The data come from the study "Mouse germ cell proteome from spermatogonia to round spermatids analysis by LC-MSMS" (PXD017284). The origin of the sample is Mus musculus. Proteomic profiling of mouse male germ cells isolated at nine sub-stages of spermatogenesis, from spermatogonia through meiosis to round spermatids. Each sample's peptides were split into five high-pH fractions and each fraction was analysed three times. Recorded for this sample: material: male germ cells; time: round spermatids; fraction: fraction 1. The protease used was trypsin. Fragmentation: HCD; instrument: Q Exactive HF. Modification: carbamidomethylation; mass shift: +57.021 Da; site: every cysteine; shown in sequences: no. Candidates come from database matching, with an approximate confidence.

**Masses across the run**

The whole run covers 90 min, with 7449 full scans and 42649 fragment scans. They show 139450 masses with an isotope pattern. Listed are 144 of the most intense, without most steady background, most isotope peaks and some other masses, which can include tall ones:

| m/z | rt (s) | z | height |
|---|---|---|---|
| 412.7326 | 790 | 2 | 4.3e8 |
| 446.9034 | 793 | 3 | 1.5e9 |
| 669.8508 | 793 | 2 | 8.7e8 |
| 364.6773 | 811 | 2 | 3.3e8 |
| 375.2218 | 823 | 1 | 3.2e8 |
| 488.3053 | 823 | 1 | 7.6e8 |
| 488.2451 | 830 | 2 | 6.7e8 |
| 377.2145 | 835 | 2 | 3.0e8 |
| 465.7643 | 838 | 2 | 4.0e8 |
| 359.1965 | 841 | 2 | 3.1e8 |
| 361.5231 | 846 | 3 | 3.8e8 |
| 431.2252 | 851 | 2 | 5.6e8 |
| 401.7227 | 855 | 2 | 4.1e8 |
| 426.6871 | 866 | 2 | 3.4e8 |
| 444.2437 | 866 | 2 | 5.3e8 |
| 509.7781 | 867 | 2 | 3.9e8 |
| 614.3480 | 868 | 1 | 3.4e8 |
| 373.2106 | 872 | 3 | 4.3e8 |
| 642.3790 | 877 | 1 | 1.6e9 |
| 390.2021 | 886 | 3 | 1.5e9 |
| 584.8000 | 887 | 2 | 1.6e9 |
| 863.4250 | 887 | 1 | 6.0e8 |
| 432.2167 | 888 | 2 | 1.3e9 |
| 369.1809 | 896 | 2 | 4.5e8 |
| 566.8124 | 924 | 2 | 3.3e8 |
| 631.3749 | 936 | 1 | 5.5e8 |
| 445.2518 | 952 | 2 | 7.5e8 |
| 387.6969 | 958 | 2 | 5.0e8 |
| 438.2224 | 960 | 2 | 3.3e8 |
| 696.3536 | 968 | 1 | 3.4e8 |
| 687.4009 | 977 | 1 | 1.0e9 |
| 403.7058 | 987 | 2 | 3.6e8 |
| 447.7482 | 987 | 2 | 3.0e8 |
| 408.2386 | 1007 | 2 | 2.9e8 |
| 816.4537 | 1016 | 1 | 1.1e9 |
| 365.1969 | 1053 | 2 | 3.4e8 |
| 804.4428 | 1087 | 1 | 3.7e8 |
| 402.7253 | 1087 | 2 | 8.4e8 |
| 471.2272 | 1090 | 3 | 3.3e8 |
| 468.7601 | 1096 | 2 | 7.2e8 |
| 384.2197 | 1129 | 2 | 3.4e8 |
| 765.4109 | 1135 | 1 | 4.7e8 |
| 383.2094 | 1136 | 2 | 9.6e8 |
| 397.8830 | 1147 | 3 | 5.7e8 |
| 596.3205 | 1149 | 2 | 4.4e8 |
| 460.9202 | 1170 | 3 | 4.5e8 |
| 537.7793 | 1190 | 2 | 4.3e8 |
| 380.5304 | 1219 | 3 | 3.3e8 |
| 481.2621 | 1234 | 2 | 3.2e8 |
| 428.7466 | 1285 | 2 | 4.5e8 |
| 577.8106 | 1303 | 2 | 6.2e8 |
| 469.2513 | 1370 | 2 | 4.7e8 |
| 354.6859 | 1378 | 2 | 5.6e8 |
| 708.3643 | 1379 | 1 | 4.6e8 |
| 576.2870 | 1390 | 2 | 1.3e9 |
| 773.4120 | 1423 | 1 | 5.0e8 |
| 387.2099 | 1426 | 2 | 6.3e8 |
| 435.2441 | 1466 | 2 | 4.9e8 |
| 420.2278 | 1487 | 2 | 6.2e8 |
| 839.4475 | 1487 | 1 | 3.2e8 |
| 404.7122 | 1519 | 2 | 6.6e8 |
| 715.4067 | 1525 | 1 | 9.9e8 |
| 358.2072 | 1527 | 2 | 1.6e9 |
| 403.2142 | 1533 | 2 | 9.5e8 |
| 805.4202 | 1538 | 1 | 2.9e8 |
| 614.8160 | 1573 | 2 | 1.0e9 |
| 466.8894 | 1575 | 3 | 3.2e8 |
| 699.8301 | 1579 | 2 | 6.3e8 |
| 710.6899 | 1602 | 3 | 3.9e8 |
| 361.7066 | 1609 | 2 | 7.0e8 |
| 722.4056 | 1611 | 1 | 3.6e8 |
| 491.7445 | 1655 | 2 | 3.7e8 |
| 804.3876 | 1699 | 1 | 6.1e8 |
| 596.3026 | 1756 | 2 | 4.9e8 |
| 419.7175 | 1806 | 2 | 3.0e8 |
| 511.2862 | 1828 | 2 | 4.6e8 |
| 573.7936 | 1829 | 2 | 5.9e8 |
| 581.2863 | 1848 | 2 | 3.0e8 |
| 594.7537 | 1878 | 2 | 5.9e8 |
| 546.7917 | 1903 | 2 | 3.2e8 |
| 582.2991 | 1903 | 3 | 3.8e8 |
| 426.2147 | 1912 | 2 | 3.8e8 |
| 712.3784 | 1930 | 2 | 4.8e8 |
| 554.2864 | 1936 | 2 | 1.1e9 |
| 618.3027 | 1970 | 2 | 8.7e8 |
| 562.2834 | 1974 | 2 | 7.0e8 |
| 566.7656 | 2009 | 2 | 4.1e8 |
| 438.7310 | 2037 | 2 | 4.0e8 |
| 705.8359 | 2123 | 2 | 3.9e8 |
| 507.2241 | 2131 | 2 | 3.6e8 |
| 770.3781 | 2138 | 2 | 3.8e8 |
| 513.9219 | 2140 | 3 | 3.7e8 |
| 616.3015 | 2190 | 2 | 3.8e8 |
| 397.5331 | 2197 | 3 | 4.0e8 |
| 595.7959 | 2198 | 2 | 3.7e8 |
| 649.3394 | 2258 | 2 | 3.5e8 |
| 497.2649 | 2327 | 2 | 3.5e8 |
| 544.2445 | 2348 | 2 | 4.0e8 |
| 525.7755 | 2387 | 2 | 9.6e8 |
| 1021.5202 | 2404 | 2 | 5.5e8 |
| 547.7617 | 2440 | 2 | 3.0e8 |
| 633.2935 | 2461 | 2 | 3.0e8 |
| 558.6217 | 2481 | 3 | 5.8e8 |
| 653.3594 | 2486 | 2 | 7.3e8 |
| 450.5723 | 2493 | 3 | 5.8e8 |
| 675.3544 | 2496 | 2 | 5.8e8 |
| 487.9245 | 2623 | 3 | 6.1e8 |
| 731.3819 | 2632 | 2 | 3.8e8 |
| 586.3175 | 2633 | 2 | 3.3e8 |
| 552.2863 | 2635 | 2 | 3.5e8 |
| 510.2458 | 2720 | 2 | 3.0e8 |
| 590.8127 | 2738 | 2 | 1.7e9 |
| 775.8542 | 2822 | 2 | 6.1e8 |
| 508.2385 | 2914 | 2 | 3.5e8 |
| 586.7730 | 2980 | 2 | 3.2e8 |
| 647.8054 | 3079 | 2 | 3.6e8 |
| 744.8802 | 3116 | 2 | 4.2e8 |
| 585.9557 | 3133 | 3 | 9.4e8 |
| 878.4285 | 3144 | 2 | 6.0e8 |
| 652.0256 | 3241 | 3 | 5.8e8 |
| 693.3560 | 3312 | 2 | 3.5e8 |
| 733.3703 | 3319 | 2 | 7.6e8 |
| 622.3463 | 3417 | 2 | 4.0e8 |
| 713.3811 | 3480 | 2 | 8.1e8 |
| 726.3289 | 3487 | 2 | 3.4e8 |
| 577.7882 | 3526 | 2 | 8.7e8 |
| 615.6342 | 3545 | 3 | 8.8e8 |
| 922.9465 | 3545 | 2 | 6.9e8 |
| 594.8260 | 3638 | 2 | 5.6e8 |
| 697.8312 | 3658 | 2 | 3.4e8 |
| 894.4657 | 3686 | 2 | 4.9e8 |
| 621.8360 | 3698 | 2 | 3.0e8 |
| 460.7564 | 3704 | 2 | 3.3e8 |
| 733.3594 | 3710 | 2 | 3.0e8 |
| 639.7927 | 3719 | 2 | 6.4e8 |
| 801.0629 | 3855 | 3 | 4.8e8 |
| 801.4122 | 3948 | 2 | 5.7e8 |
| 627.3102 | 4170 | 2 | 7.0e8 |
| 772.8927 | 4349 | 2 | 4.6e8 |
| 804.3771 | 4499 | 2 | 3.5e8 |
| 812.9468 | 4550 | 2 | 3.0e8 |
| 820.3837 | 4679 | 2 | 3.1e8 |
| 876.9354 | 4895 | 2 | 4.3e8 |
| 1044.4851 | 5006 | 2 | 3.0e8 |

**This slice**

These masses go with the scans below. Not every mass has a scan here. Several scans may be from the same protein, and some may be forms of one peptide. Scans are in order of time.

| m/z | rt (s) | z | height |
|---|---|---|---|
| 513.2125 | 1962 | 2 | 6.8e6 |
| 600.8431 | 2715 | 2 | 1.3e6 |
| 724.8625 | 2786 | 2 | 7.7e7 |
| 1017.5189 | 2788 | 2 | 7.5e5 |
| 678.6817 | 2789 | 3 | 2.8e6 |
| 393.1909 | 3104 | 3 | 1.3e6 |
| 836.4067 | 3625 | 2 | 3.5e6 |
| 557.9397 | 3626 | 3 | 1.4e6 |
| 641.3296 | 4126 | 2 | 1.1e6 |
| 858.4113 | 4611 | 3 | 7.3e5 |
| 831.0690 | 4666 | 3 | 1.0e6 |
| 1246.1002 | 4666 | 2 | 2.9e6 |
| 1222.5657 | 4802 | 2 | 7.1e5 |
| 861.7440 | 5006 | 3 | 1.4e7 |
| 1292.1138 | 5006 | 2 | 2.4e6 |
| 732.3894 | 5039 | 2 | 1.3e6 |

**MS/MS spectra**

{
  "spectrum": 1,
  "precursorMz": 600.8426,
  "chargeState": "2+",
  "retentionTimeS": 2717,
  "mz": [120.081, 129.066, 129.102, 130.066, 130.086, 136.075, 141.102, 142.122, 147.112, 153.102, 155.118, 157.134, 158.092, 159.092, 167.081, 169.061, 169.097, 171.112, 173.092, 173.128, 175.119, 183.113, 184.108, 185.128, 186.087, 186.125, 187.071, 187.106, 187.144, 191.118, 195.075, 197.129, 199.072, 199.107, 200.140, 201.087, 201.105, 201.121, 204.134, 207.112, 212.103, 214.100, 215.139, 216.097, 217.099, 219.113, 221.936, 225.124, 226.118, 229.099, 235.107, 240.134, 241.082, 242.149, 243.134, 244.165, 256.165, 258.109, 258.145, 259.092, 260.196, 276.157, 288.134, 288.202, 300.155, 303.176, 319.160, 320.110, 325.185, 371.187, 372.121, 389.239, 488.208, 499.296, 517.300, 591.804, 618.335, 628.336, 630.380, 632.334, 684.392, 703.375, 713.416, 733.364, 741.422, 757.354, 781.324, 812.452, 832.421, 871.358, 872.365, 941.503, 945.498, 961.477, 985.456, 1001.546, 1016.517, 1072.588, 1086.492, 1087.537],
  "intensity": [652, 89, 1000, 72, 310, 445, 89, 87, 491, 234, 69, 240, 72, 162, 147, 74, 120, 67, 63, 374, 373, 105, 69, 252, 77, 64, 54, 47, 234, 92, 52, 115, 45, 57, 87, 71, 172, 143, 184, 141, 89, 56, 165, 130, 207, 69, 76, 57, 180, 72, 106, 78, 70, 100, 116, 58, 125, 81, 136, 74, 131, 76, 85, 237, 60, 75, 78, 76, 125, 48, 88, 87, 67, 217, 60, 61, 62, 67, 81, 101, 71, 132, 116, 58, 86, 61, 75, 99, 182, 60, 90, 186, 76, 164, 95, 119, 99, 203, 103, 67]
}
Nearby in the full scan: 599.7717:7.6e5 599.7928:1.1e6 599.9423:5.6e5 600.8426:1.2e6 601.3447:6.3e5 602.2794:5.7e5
Peptide: KAEELLQELK
Reliability: very strong, 99%
Alternative assignments: none in contention
Peak annotations:
y1 147.112
y2 260.196
y3 389.239
y4 517.300
y5 630.380
y8 1001.546
y9 1072.588
b2 200.140
b6 684.392
b7 812.452
b8 941.503
y1-H2O 129.102
y1-NH3 130.086
b2-NH3 183.113

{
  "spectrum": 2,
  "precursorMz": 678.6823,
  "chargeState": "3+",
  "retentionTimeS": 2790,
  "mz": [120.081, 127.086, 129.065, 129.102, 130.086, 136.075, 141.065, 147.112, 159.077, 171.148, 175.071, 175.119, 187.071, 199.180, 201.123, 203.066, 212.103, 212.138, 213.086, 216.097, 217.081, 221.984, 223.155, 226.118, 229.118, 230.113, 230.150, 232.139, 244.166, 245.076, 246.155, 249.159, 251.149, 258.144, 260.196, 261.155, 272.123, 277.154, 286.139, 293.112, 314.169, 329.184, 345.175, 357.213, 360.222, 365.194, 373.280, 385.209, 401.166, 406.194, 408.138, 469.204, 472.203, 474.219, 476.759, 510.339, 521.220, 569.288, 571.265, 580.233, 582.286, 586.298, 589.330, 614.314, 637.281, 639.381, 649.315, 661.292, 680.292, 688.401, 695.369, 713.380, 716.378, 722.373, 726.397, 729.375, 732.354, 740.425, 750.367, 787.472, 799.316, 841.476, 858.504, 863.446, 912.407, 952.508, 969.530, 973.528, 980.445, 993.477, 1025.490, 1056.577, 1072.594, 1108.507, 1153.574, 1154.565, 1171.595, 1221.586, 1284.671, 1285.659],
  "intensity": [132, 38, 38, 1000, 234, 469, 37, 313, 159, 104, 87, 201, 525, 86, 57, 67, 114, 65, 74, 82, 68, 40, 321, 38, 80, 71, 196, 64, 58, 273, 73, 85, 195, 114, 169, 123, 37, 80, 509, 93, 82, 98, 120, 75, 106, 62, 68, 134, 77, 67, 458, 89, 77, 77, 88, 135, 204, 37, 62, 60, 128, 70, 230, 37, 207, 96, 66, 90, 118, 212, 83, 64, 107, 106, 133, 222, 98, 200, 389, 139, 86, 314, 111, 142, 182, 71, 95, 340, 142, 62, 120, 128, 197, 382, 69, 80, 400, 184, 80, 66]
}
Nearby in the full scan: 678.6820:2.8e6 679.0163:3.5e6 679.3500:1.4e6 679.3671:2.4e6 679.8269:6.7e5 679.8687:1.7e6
Peptide: TKDEYLIN(deam)SQTTEHIIK
Reliability: very strong, 99%
Alternative assignments: none in contention
Peak annotations:
y1 147.112
y2 260.196
y3 373.280
y4 510.339
y5 639.381
y6 740.425
y7 841.476
y8 969.530
y9 1056.577
y10 1171.595
y10 2+ 586.298
y11 1284.671
b2 230.150
b3 345.175
b4 474.219
b5 637.281
b6 750.367
b7 863.446
y1-H2O 129.102
y1-NH3 130.086
y8-NH3 952.508
y8-NH3 2+ 476.759
y10-H2O 1153.574
y10-NH3 1154.565
b2-H2O 212.138
b6-H2O 732.354
a6 722.373
int(EYL) 406.194
int(DEY) 408.138
int(TTEH) 469.204
int(DEYL) 521.220
imm Y 136.075

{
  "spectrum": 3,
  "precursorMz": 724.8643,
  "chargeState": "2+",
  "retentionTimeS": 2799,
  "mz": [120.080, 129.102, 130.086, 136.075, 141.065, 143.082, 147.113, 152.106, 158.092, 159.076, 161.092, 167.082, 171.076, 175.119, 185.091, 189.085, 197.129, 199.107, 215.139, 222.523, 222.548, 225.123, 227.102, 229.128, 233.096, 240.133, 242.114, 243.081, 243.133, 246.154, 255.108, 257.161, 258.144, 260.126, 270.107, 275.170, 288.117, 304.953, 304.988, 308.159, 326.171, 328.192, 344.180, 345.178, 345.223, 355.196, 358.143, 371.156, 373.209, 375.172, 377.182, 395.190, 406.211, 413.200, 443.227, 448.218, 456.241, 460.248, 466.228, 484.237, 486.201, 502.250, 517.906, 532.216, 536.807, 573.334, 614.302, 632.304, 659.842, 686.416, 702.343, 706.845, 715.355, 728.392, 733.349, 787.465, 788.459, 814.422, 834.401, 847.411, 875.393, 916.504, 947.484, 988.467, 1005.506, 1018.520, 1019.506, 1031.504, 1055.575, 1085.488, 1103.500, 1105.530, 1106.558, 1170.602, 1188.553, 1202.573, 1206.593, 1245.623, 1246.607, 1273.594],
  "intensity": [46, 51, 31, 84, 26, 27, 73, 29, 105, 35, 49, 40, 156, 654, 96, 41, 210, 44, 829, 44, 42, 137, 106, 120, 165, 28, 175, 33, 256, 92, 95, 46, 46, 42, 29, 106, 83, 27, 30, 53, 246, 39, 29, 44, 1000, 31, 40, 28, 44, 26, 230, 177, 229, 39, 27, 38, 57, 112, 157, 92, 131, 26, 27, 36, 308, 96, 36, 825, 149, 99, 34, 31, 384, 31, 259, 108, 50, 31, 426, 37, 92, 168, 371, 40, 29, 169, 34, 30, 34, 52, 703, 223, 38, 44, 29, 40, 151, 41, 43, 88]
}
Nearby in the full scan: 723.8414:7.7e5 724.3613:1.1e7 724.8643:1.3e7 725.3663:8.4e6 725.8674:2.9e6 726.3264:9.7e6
Peptide: ELTSALTTPEMQK
Reliability: very strong, 99%
Alternative assignments: none in contention
Peak annotations:
y1 147.113
y2 275.170
y3 406.211
y5 632.304
y6 733.349
y7 834.401
y8 947.484
y9 1018.520
y11 1206.593
b2 243.133
b3 344.180
b5 502.250
y1-H2O 129.102
y1-NH3 130.086
y2-H2O 257.161
y2-NH3 258.144
b2-H2O 225.123
b3-H2O 326.171
b4-H2O 413.200
b5-H2O 484.237
a2 215.139
int(PEM) 358.143
int(LTSA) 373.209
int(PEMQ) 486.201

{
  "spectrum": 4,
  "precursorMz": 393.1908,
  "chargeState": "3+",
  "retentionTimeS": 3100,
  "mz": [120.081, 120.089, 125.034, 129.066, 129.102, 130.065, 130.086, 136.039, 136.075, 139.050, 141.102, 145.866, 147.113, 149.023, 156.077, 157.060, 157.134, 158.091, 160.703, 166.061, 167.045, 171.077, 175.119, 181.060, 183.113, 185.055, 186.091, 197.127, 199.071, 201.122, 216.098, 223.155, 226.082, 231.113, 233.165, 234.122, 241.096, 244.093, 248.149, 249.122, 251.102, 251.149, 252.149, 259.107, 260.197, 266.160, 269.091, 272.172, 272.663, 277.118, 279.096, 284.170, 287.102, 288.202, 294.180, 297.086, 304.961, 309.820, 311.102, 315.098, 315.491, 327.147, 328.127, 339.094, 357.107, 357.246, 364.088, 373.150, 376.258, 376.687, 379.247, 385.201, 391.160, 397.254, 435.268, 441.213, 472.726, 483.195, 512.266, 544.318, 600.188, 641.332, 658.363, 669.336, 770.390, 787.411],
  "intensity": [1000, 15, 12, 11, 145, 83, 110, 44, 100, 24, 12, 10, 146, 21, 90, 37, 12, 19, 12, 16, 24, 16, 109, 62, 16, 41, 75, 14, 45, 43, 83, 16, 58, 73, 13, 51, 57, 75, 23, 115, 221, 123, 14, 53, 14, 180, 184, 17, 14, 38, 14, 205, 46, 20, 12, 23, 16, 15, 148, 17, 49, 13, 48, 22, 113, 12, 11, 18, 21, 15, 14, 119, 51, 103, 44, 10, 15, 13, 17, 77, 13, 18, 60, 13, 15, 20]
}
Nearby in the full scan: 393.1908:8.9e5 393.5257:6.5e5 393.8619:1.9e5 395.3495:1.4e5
Peptide: NEFENFLHK
Reliability: very strong, 99%
Alternative assignments: none in contention
Peak annotations:
y1 147.113
y2 284.170
y3 397.254
y4 544.318
y4 2+ 272.663
y5 658.363
y6 787.411
b2 244.093
b3 391.160
y1-H2O 129.102
y1-NH3 130.086
y2-H2O 266.160
y5-NH3 641.332
y6-NH3 770.390
y6-H2O 2+ 385.201
b2-H2O 226.082
b3-H2O 373.150
a2 216.098
int(LH-CO) 223.155
int(EF-CO) 249.122
int(LH) 251.149
int(EF-H2O) 259.107
int(EF) 277.118
imm F 120.081

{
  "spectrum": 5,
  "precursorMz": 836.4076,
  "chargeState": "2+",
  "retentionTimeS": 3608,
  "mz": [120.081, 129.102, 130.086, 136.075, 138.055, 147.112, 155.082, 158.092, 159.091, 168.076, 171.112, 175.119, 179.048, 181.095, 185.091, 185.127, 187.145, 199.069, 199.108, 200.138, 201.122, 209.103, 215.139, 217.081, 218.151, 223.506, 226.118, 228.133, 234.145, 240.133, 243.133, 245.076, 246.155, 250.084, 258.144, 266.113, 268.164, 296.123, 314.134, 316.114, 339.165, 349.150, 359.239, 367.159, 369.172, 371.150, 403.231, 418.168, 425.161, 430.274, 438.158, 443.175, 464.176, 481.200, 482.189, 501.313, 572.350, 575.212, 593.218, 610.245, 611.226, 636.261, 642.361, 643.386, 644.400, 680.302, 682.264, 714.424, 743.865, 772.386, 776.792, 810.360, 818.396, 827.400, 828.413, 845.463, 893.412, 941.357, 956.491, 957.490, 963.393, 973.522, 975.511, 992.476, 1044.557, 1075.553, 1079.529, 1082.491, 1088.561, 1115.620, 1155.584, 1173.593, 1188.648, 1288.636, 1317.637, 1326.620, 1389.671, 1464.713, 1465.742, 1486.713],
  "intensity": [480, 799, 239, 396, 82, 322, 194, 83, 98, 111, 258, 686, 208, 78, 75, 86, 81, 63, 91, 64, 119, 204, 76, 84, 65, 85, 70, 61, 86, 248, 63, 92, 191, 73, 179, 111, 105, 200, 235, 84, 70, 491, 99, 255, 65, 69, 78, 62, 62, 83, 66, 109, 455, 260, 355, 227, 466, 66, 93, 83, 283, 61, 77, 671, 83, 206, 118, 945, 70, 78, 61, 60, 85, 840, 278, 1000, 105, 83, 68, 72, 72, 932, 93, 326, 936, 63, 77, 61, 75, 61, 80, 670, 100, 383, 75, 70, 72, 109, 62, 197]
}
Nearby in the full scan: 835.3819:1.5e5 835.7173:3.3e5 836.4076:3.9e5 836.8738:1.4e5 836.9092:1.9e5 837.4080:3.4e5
Peptide: QGPTDEAQMAAAAALAR
Reliability: very strong, 99%
Alternative assignments: none in contention
Peak annotations:
y1 175.119
y2 246.155
y3 359.239
y4 430.274
y5 501.313
y6 572.350
y7 643.386
y8 714.424
y9 845.463
y10 973.522
y11 1044.557
y12 1173.593
y13 1288.636
y14 1389.671
y15 1486.713
y15 2+ 743.865
y10-NH3 956.491
y12-H2O 1155.584
b2-H2O 168.076
b3-NH3 266.113
b4-NH3 367.159
b5-H2O 481.200
b5-NH3 482.189
b6-H2O 610.245
b6-NH3 611.226
b7-NH3 682.264
b9-NH3 941.357
a2 158.092
precursor-H2O 2+ 827.400
int(GP) 155.082
int(PT-CO) 171.112
int(PT-H2O) 181.095
int(AL) 185.127
int(TD-H2O) 199.069
int(PT) 199.108
int(TD) 217.081
int(DE) 245.076
int(PTD-H2O) 296.123
int(PTD) 314.134
int(DEA) 316.114
int(PTDE) 443.175
y10-NH3 iso1 957.490

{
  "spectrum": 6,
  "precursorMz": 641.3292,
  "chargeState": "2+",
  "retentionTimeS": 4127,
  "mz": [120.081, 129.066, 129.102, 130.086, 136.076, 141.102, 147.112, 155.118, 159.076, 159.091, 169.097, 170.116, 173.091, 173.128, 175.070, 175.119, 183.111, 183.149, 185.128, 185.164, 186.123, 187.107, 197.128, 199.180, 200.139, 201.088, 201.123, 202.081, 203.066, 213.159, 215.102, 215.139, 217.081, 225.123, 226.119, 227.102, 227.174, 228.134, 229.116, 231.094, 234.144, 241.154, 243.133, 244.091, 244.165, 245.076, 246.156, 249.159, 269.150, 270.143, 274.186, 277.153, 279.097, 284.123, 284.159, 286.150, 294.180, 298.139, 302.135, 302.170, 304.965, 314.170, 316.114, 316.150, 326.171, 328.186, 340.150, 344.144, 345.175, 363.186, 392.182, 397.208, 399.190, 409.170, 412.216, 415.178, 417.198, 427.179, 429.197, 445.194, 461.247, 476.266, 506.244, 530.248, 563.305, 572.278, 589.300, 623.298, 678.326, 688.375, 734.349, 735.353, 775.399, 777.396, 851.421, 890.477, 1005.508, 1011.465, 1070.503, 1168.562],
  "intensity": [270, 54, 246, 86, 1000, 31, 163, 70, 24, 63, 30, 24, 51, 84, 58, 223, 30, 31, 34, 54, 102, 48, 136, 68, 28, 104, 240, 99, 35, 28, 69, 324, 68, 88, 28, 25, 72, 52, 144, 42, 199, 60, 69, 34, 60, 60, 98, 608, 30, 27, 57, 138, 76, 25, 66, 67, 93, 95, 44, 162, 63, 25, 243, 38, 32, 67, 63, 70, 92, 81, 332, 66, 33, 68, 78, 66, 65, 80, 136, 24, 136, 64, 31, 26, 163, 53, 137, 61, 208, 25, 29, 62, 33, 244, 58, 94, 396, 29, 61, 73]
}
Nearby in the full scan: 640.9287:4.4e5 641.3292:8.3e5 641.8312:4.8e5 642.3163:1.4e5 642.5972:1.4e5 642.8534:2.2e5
Peptide: LYDIVDSLESK
Reliability: very strong, 99%
Alternative assignments: none in contention
Peak annotations:
y1 147.112
y2 234.144
y3 363.186
y4 476.266
y5 563.305
y6 678.326
y7 777.396
y8 890.477
y9 1005.508
y10 1168.562
b2 277.153
b3 392.182
y1-H2O 129.102
y1-NH3 130.086
y3-H2O 345.175
a2 249.159
int(VDS-H2O) 284.123
int(DSL-H2O) 298.139
int(VDS) 302.135
int(DSL) 316.150
int(DIV) 328.186
int(SLES) 417.198
int(DSLE) 445.194
imm Y 136.076

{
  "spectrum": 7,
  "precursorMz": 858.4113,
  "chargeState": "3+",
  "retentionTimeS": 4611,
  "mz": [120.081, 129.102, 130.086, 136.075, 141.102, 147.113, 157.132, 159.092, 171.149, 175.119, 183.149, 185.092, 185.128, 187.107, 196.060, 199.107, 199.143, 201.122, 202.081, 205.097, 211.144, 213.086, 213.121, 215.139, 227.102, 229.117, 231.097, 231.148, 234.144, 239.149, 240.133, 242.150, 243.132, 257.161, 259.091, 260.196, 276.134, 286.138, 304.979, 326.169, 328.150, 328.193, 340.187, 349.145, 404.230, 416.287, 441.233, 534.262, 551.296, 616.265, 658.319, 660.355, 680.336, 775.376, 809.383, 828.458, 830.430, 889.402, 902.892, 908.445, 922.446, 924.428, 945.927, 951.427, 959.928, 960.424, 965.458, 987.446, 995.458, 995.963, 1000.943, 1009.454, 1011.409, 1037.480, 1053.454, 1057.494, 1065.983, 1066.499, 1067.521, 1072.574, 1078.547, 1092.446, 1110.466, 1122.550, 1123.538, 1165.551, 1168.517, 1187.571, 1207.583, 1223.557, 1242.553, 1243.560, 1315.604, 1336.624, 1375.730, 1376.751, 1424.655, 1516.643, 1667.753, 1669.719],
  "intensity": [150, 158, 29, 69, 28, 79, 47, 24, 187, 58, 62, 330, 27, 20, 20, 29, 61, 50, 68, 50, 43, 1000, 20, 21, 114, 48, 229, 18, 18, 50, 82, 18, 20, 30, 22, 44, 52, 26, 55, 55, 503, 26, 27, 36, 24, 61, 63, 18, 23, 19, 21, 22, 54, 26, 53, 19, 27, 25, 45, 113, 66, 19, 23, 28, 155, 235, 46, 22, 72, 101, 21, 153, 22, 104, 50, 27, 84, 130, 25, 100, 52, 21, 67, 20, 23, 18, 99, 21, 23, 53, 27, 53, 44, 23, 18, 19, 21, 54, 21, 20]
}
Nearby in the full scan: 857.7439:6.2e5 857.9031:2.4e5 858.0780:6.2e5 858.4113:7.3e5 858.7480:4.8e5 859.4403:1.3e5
Peptide: KQFFEEVGIETDEDHNVLLPDP picked at isotope +2
Reliability: very strong, 99%
Alternative assignments: none in contention
Peak annotations:
y2 231.097
y3 328.150
y4 441.233
b2 257.161
b3 404.230
b4 551.296
b5 680.336
b6 809.383
b7 908.445
b8 965.458
b9 1078.547
b10 1207.583
b14 1667.753
b15 2+ 902.892
b16 2+ 959.928
b17 2+ 1009.454
b18 2+ 1065.983
b19 2+ 1122.550
y2-H2O 213.086
b2-H2O 239.149
b2-NH3 240.133
b2-H2O 2+ 120.081
b4-NH3 534.262
b16-NH3 2+ 951.427
b17-NH3 2+ 1000.943
b18-NH3 2+ 1057.494
int(LP-CO) 183.149
int(EV-CO) 201.122
int(LP) 211.144
int(IE-CO) 215.139
int(EV) 229.117
int(IE) 243.132
int(EE) 259.091
int(QF) 276.134
int(EVG) 286.138
int(LPD) 326.169
b16 2+ iso1 960.424

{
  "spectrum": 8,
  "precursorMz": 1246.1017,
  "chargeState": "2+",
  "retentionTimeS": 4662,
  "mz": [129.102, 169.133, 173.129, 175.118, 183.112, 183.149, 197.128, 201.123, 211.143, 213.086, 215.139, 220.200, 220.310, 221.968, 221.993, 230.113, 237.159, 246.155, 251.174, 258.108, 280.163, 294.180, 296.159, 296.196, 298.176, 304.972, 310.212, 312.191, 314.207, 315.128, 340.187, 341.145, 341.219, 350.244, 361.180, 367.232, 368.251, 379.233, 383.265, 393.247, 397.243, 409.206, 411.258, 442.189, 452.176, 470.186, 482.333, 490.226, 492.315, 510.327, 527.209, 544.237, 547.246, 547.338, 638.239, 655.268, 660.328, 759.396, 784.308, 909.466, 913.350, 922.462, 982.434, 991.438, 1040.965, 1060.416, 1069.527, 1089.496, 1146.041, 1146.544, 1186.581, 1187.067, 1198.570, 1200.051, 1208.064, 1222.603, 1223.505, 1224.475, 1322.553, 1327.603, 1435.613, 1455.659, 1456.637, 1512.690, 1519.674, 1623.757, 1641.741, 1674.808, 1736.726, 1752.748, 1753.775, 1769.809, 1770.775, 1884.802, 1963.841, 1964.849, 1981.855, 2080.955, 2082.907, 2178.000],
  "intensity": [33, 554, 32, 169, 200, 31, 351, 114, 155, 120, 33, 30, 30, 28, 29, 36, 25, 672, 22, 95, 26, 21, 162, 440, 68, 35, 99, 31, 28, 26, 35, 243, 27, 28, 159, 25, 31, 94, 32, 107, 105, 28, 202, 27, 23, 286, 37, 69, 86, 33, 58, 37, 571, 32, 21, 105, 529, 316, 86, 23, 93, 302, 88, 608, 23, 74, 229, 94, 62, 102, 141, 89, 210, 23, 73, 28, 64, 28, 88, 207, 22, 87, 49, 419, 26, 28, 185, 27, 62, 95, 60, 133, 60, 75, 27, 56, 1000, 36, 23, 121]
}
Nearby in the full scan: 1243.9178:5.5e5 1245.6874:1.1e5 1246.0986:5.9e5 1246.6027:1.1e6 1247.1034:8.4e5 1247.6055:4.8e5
Peptide: VTLPVPDQEGQEEFYVLGEDAR
Reliability: very strong, 99%
Alternative assignments: none in contention
Peak annotations:
y1 175.118
y2 246.155
y3 361.180
y4 490.226
y5 547.246
y6 660.328
y7 759.396
y8 922.462
y9 1069.527
y10 1198.570
y11 1327.603
y12 1455.659
y13 1512.690
y14 1641.741
y15 1769.809
y16 1884.802
y17 1981.855
y17 2+ 991.438
y18 2080.955
y18 2+ 1040.965
y19 2178.000
y19 2+ 1089.496
y20 2+ 1146.041
b2 201.123
b3 314.207
b4 411.258
b5 510.327
y15-NH3 1752.748
y17-H2O 1963.841
y17-NH3 1964.849
y17-H2O 2+ 982.434
b2-H2O 183.112
b3-H2O 296.196
b4-H2O 393.247
b5-H2O 492.315
a2 173.129
a4 383.265
a5 482.333
int(PV-CO) 169.133
int(LP-CO) 183.149
int(PV) 197.128
int(LP) 211.143
int(PD) 213.086
int(TL) 215.139
int(QE-CO) 230.113
int(QE) 258.108
int(PVP) 294.180
int(LPV) 310.212
int(TLP) 312.191
int(QEG) 315.128
int(PDQ) 341.145
int(PVPD) 409.206
int(PDQE) 470.186
int(PDQEG) 527.209
int(PDQEGQ) 655.268
y20 2+ iso1 1146.544

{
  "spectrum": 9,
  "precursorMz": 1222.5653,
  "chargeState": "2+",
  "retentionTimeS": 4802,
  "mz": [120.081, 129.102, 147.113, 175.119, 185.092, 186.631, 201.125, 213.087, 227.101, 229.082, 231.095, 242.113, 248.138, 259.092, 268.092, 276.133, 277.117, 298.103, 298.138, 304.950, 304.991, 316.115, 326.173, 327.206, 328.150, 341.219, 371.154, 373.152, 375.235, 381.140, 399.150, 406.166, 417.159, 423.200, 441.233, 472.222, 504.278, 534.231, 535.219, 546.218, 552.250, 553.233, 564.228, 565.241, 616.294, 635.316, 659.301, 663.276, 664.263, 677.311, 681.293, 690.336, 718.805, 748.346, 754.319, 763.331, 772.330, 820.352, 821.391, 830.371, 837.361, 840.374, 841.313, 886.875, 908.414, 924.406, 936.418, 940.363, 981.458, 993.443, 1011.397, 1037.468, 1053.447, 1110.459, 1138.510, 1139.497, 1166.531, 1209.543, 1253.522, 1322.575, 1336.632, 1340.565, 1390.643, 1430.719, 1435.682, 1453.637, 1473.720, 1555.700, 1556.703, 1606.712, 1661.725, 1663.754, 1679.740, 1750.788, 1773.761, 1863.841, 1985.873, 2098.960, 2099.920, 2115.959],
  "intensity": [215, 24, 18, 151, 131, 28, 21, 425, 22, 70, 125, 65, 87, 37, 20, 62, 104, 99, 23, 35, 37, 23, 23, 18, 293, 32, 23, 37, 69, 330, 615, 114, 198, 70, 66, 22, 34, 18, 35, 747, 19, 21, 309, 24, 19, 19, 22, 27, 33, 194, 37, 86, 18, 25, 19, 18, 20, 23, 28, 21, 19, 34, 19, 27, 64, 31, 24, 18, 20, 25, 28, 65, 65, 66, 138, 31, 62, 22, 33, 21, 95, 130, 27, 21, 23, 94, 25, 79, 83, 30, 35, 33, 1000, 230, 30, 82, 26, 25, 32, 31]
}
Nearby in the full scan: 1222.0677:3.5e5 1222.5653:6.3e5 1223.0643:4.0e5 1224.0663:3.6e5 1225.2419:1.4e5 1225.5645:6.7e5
Peptide: QFFEEVGIETDEDHNVLLPDP picked at isotope +1
Reliability: strong, 90%
Alternative assignments: none in contention
Peak annotations:
y2 231.095
y3 328.150
y4 441.233
y15 1663.754
b2 276.133
b3 423.200
b4 552.250
b5 681.293
b7 837.361
b18 2115.959
y2-H2O 213.087
b3-NH3 406.166
b4-H2O 534.231
b4-NH3 535.219
b5-H2O 663.276
b5-NH3 664.263
b6-NH3 763.331
b7-NH3 820.352
b15-H2O 2+ 886.875
b16-H2O 2+ 936.418
b17-NH3 1985.873
b17-NH3 2+ 993.443
b18-NH3 2098.960
a2 248.138
imm F 120.081

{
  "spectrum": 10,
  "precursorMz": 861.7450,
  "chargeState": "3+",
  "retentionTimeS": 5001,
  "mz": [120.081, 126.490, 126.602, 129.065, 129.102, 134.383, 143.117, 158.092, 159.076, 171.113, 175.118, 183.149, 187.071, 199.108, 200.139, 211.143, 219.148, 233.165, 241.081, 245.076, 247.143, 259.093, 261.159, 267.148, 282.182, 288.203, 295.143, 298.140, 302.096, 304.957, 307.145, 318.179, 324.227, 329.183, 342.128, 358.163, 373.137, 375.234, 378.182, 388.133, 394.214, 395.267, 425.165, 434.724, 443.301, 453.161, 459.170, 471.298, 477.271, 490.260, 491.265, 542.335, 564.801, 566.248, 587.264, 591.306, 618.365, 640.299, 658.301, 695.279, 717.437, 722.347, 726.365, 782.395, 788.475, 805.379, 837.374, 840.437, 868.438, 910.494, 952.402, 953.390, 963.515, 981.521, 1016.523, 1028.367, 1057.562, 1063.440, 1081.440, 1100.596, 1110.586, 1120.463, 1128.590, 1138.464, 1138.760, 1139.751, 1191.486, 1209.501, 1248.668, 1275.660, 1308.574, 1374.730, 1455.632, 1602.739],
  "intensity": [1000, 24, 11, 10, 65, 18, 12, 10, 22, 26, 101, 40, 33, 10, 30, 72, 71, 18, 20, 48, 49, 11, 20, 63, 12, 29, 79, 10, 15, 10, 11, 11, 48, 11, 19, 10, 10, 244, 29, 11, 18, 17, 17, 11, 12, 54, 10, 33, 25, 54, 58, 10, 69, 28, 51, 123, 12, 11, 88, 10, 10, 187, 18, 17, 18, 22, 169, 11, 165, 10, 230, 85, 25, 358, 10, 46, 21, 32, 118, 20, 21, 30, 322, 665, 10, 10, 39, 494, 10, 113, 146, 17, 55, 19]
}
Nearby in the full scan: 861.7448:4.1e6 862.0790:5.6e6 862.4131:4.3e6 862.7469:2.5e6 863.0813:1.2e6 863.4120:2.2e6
Peptide: AKEEEAPLLFFVAGEDDMTDSLR
Reliability: very strong, 99%
Alternative assignments: none in contention
Peak annotations:
y1 175.118
y2 288.203
y3 375.234
y4 490.260
y5 591.306
y6 722.347
y7 837.374
y8 952.402
y9 1081.440
y10 1138.464
y11 1209.501
y12 1308.574
y13 1455.632
b2 200.139
b3 329.183
b5 587.264
b6 658.301
b7 2+ 378.182
b8 868.438
b8 2+ 434.724
b9 981.521
b9 2+ 491.265
b10 1128.590
b10 2+ 564.801
b11 1275.660
b12 1374.730
y1-NH3 158.092
y9-H2O 1063.440
y10-H2O 1120.463
y11-H2O 1191.486
b6-H2O 640.299
b9-H2O 963.515
b10-H2O 1110.586
a10 1100.596
int(AG) 129.065
int(VA-CO) 143.117
int(GE-CO) 159.076
int(VA) 171.113
int(PL-CO) 183.149
int(GE) 187.071
int(PL) 211.143
int(FV-CO) 219.148
int(LF-CO) 233.165
int(EE-H2O) 241.081
int(ED) 245.076
int(FV) 247.143
int(EE) 259.093
int(LF) 261.159
int(FF-CO) 267.148
int(APL) 282.182
int(FF) 295.143
int(EAP) 298.140
int(GED) 302.096
int(FVA) 318.179
int(PLL) 324.227
int(AGED) 373.137
int(EEE) 388.133
int(FFV) 394.214
int(APLL) 395.267
int(EEEA) 459.170
int(PLLF) 471.298
int(PLLFF) 618.365
imm F 120.081

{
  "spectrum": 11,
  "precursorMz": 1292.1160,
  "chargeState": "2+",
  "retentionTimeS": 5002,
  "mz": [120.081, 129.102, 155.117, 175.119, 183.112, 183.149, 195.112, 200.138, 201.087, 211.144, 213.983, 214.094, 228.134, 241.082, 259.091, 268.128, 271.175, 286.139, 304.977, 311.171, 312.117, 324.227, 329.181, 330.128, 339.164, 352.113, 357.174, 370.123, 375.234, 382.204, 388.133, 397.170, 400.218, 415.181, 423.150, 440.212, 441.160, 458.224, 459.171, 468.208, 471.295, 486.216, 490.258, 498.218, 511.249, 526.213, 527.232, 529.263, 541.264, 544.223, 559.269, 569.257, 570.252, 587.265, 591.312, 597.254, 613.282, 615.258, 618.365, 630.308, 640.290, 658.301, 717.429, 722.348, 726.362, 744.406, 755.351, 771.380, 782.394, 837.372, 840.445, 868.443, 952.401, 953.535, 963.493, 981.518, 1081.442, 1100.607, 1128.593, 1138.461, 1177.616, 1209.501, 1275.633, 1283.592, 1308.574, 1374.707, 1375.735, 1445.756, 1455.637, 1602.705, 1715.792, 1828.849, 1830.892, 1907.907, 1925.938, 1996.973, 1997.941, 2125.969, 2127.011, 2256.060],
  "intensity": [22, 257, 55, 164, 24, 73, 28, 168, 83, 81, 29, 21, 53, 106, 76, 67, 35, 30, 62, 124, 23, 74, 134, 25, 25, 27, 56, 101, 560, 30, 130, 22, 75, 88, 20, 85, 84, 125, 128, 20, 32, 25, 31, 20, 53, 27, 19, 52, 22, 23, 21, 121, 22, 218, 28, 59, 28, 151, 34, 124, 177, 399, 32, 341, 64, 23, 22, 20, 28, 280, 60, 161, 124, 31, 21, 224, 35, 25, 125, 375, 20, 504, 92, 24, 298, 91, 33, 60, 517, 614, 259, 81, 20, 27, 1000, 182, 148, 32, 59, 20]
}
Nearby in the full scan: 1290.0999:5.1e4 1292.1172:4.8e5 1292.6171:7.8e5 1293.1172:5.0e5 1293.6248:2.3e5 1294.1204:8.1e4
The same neutral mass as scan 10, in a different charge state and at about the same time. Recurring here: that scan's y6, y7, y8, y9, y10, y11, y12 and y13.
Peptide: AKEEEAPLLFFVAGEDDMTDSLR
Reliability: very strong, 99%
Alternative assignments: none in contention
Peak annotations:
y1 175.119
y3 375.234
y4 490.258
y5 591.312
y6 722.348
y7 837.372
y8 952.401
y9 1081.442
y10 1138.461
y11 1209.501
y12 1308.574
y13 1455.637
y14 1602.705
y15 1715.792
y16 1828.849
y17 1925.938
y18 1996.973
y19 2125.969
b2 200.138
b3 329.181
b4 458.224
b5 587.265
b6 658.301
b7 755.351
b8 868.443
b9 981.518
b10 1128.593
b12 1374.707
b13 1445.756
y2-NH3 271.175
y17-H2O 1907.907
b2-NH3 183.112
b3-H2O 311.171
b4-H2O 440.212
b5-H2O 569.257
b6-H2O 640.290
a5 559.269
a6 630.308
a8 840.445
precursor-NH3 2+ 1283.592
int(PL-CO) 183.149
int(EA) 201.087
int(PL) 211.144
int(VAG) 228.134
int(EE-H2O) 241.082
int(EE) 259.091
int(EEA-H2O) 312.117
int(PLL) 324.227
int(EEA) 330.128
int(VAGE) 357.174
int(EEE-H2O) 370.123
int(EEE) 388.133
int(EEEA) 459.171
int(PLLF) 471.295
int(PLLFF) 618.365
int(PLLFFV) 717.429
imm F 120.081

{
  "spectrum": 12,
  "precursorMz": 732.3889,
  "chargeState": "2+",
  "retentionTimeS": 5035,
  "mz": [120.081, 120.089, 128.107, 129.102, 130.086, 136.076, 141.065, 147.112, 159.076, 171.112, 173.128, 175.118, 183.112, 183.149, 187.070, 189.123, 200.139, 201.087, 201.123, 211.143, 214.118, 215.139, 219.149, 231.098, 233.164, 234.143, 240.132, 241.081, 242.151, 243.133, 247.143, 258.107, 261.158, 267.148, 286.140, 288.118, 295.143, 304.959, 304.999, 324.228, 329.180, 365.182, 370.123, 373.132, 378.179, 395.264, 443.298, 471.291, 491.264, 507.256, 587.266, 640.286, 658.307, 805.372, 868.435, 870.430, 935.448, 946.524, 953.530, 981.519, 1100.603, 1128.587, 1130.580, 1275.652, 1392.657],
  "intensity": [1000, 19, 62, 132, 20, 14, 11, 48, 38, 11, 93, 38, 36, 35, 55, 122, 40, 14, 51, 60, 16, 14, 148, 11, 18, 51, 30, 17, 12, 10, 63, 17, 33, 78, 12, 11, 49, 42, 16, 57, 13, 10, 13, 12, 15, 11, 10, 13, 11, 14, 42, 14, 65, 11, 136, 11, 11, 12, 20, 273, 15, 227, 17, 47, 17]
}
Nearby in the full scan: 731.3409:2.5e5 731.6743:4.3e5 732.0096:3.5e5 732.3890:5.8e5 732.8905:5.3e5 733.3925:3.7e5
Relative to scan 10, the neutral mass is about 1119.45 Da lighter. Shared peaks include that scan's b5, b6, b7 2+, b8, b9, b9 2+, b10 and b11. Moved by the same mass: scan 10's y12 to 189.123 (y2 here).
Peptide: AKEEEAPLLFFVA
Reliability: very strong, 99%
Alternative assignments: none in contention
Peak annotations:
y2 189.123
b2 200.139
b3 329.180
b5 587.266
b6 658.307
b7 2+ 378.179
b8 868.435
b9 981.519
b9 2+ 491.264
b10 1128.587
b11 1275.652
y2-H2O 171.112
b2-NH3 183.112
b6-H2O 640.286
a9 953.530
int(PL-CO) 183.149
int(EA) 201.087
int(PL) 211.143
int(FV-CO) 219.149
int(LF-CO) 233.164
int(FV) 247.143
int(LF) 261.158
int(FF-CO) 267.148
int(FF) 295.143
int(PLL) 324.228
int(APLL) 395.264
int(PLLF) 471.291
imm F 120.081

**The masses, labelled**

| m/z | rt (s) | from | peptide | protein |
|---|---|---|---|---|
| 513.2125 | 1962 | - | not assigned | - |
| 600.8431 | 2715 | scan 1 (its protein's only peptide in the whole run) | KAEELLQELK | Ppfibp2 (rests on one peptide) |
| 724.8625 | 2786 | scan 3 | ELTSALTTPEMQK | Psmc3ip |
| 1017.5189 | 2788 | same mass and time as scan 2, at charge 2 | TKDEYLIN(deam)SQTTEHIIK | Iars2 |
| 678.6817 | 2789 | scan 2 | TKDEYLIN(deam)SQTTEHIIK | Iars2 |
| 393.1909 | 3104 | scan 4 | NEFENFLHK | Fam227b |
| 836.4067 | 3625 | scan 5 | QGPTDEAQMAAAAALAR | Ubxn6 |
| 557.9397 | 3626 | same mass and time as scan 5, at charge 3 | QGPTDEAQMAAAAALAR | Ubxn6 |
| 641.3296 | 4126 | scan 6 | LYDIVDSLESK | Fam227b |
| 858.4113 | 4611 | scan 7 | KQFFEEVGIETDEDHNVLLPDP picked at isotope +2 | Psmc3ip |
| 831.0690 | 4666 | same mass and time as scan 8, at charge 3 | VTLPVPDQEGQEEFYVLGEDAR | Ubxn6 |
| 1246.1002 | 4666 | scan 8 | VTLPVPDQEGQEEFYVLGEDAR | Ubxn6 |
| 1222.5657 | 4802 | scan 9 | QFFEEVGIETDEDHNVLLPDP picked at isotope +1 | Psmc3ip |
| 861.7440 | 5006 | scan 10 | AKEEEAPLLFFVAGEDDMTDSLR | Nxn |
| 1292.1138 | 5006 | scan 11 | AKEEEAPLLFFVAGEDDMTDSLR | Nxn |
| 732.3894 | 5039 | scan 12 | AKEEEAPLLFFVA | Nxn |

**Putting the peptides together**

- Scans 3, 7 and 9: 3 peptides of Homologous-pairing protein 2 homolog (Psmc3ip, O35047). These scans cover residues 116-128 and 196-217 of its 217 residues.
- Scans 4 and 6: 2 peptides of Protein FAM227B (Fam227b, Q9D518). These scans cover residues 67-77 and 478-486 of its 532 residues.
- Scans 5 and 8: 2 peptides of UBX domain-containing protein 6 (Ubxn6, Q99PL6). These scans cover residues 46-62 and 226-247 of its 442 residues.
- Scans 10, 11 and 12: 2 peptides of Nucleoredoxin (Nxn, P97346). These scans cover residues 361-383 of its 435 residues.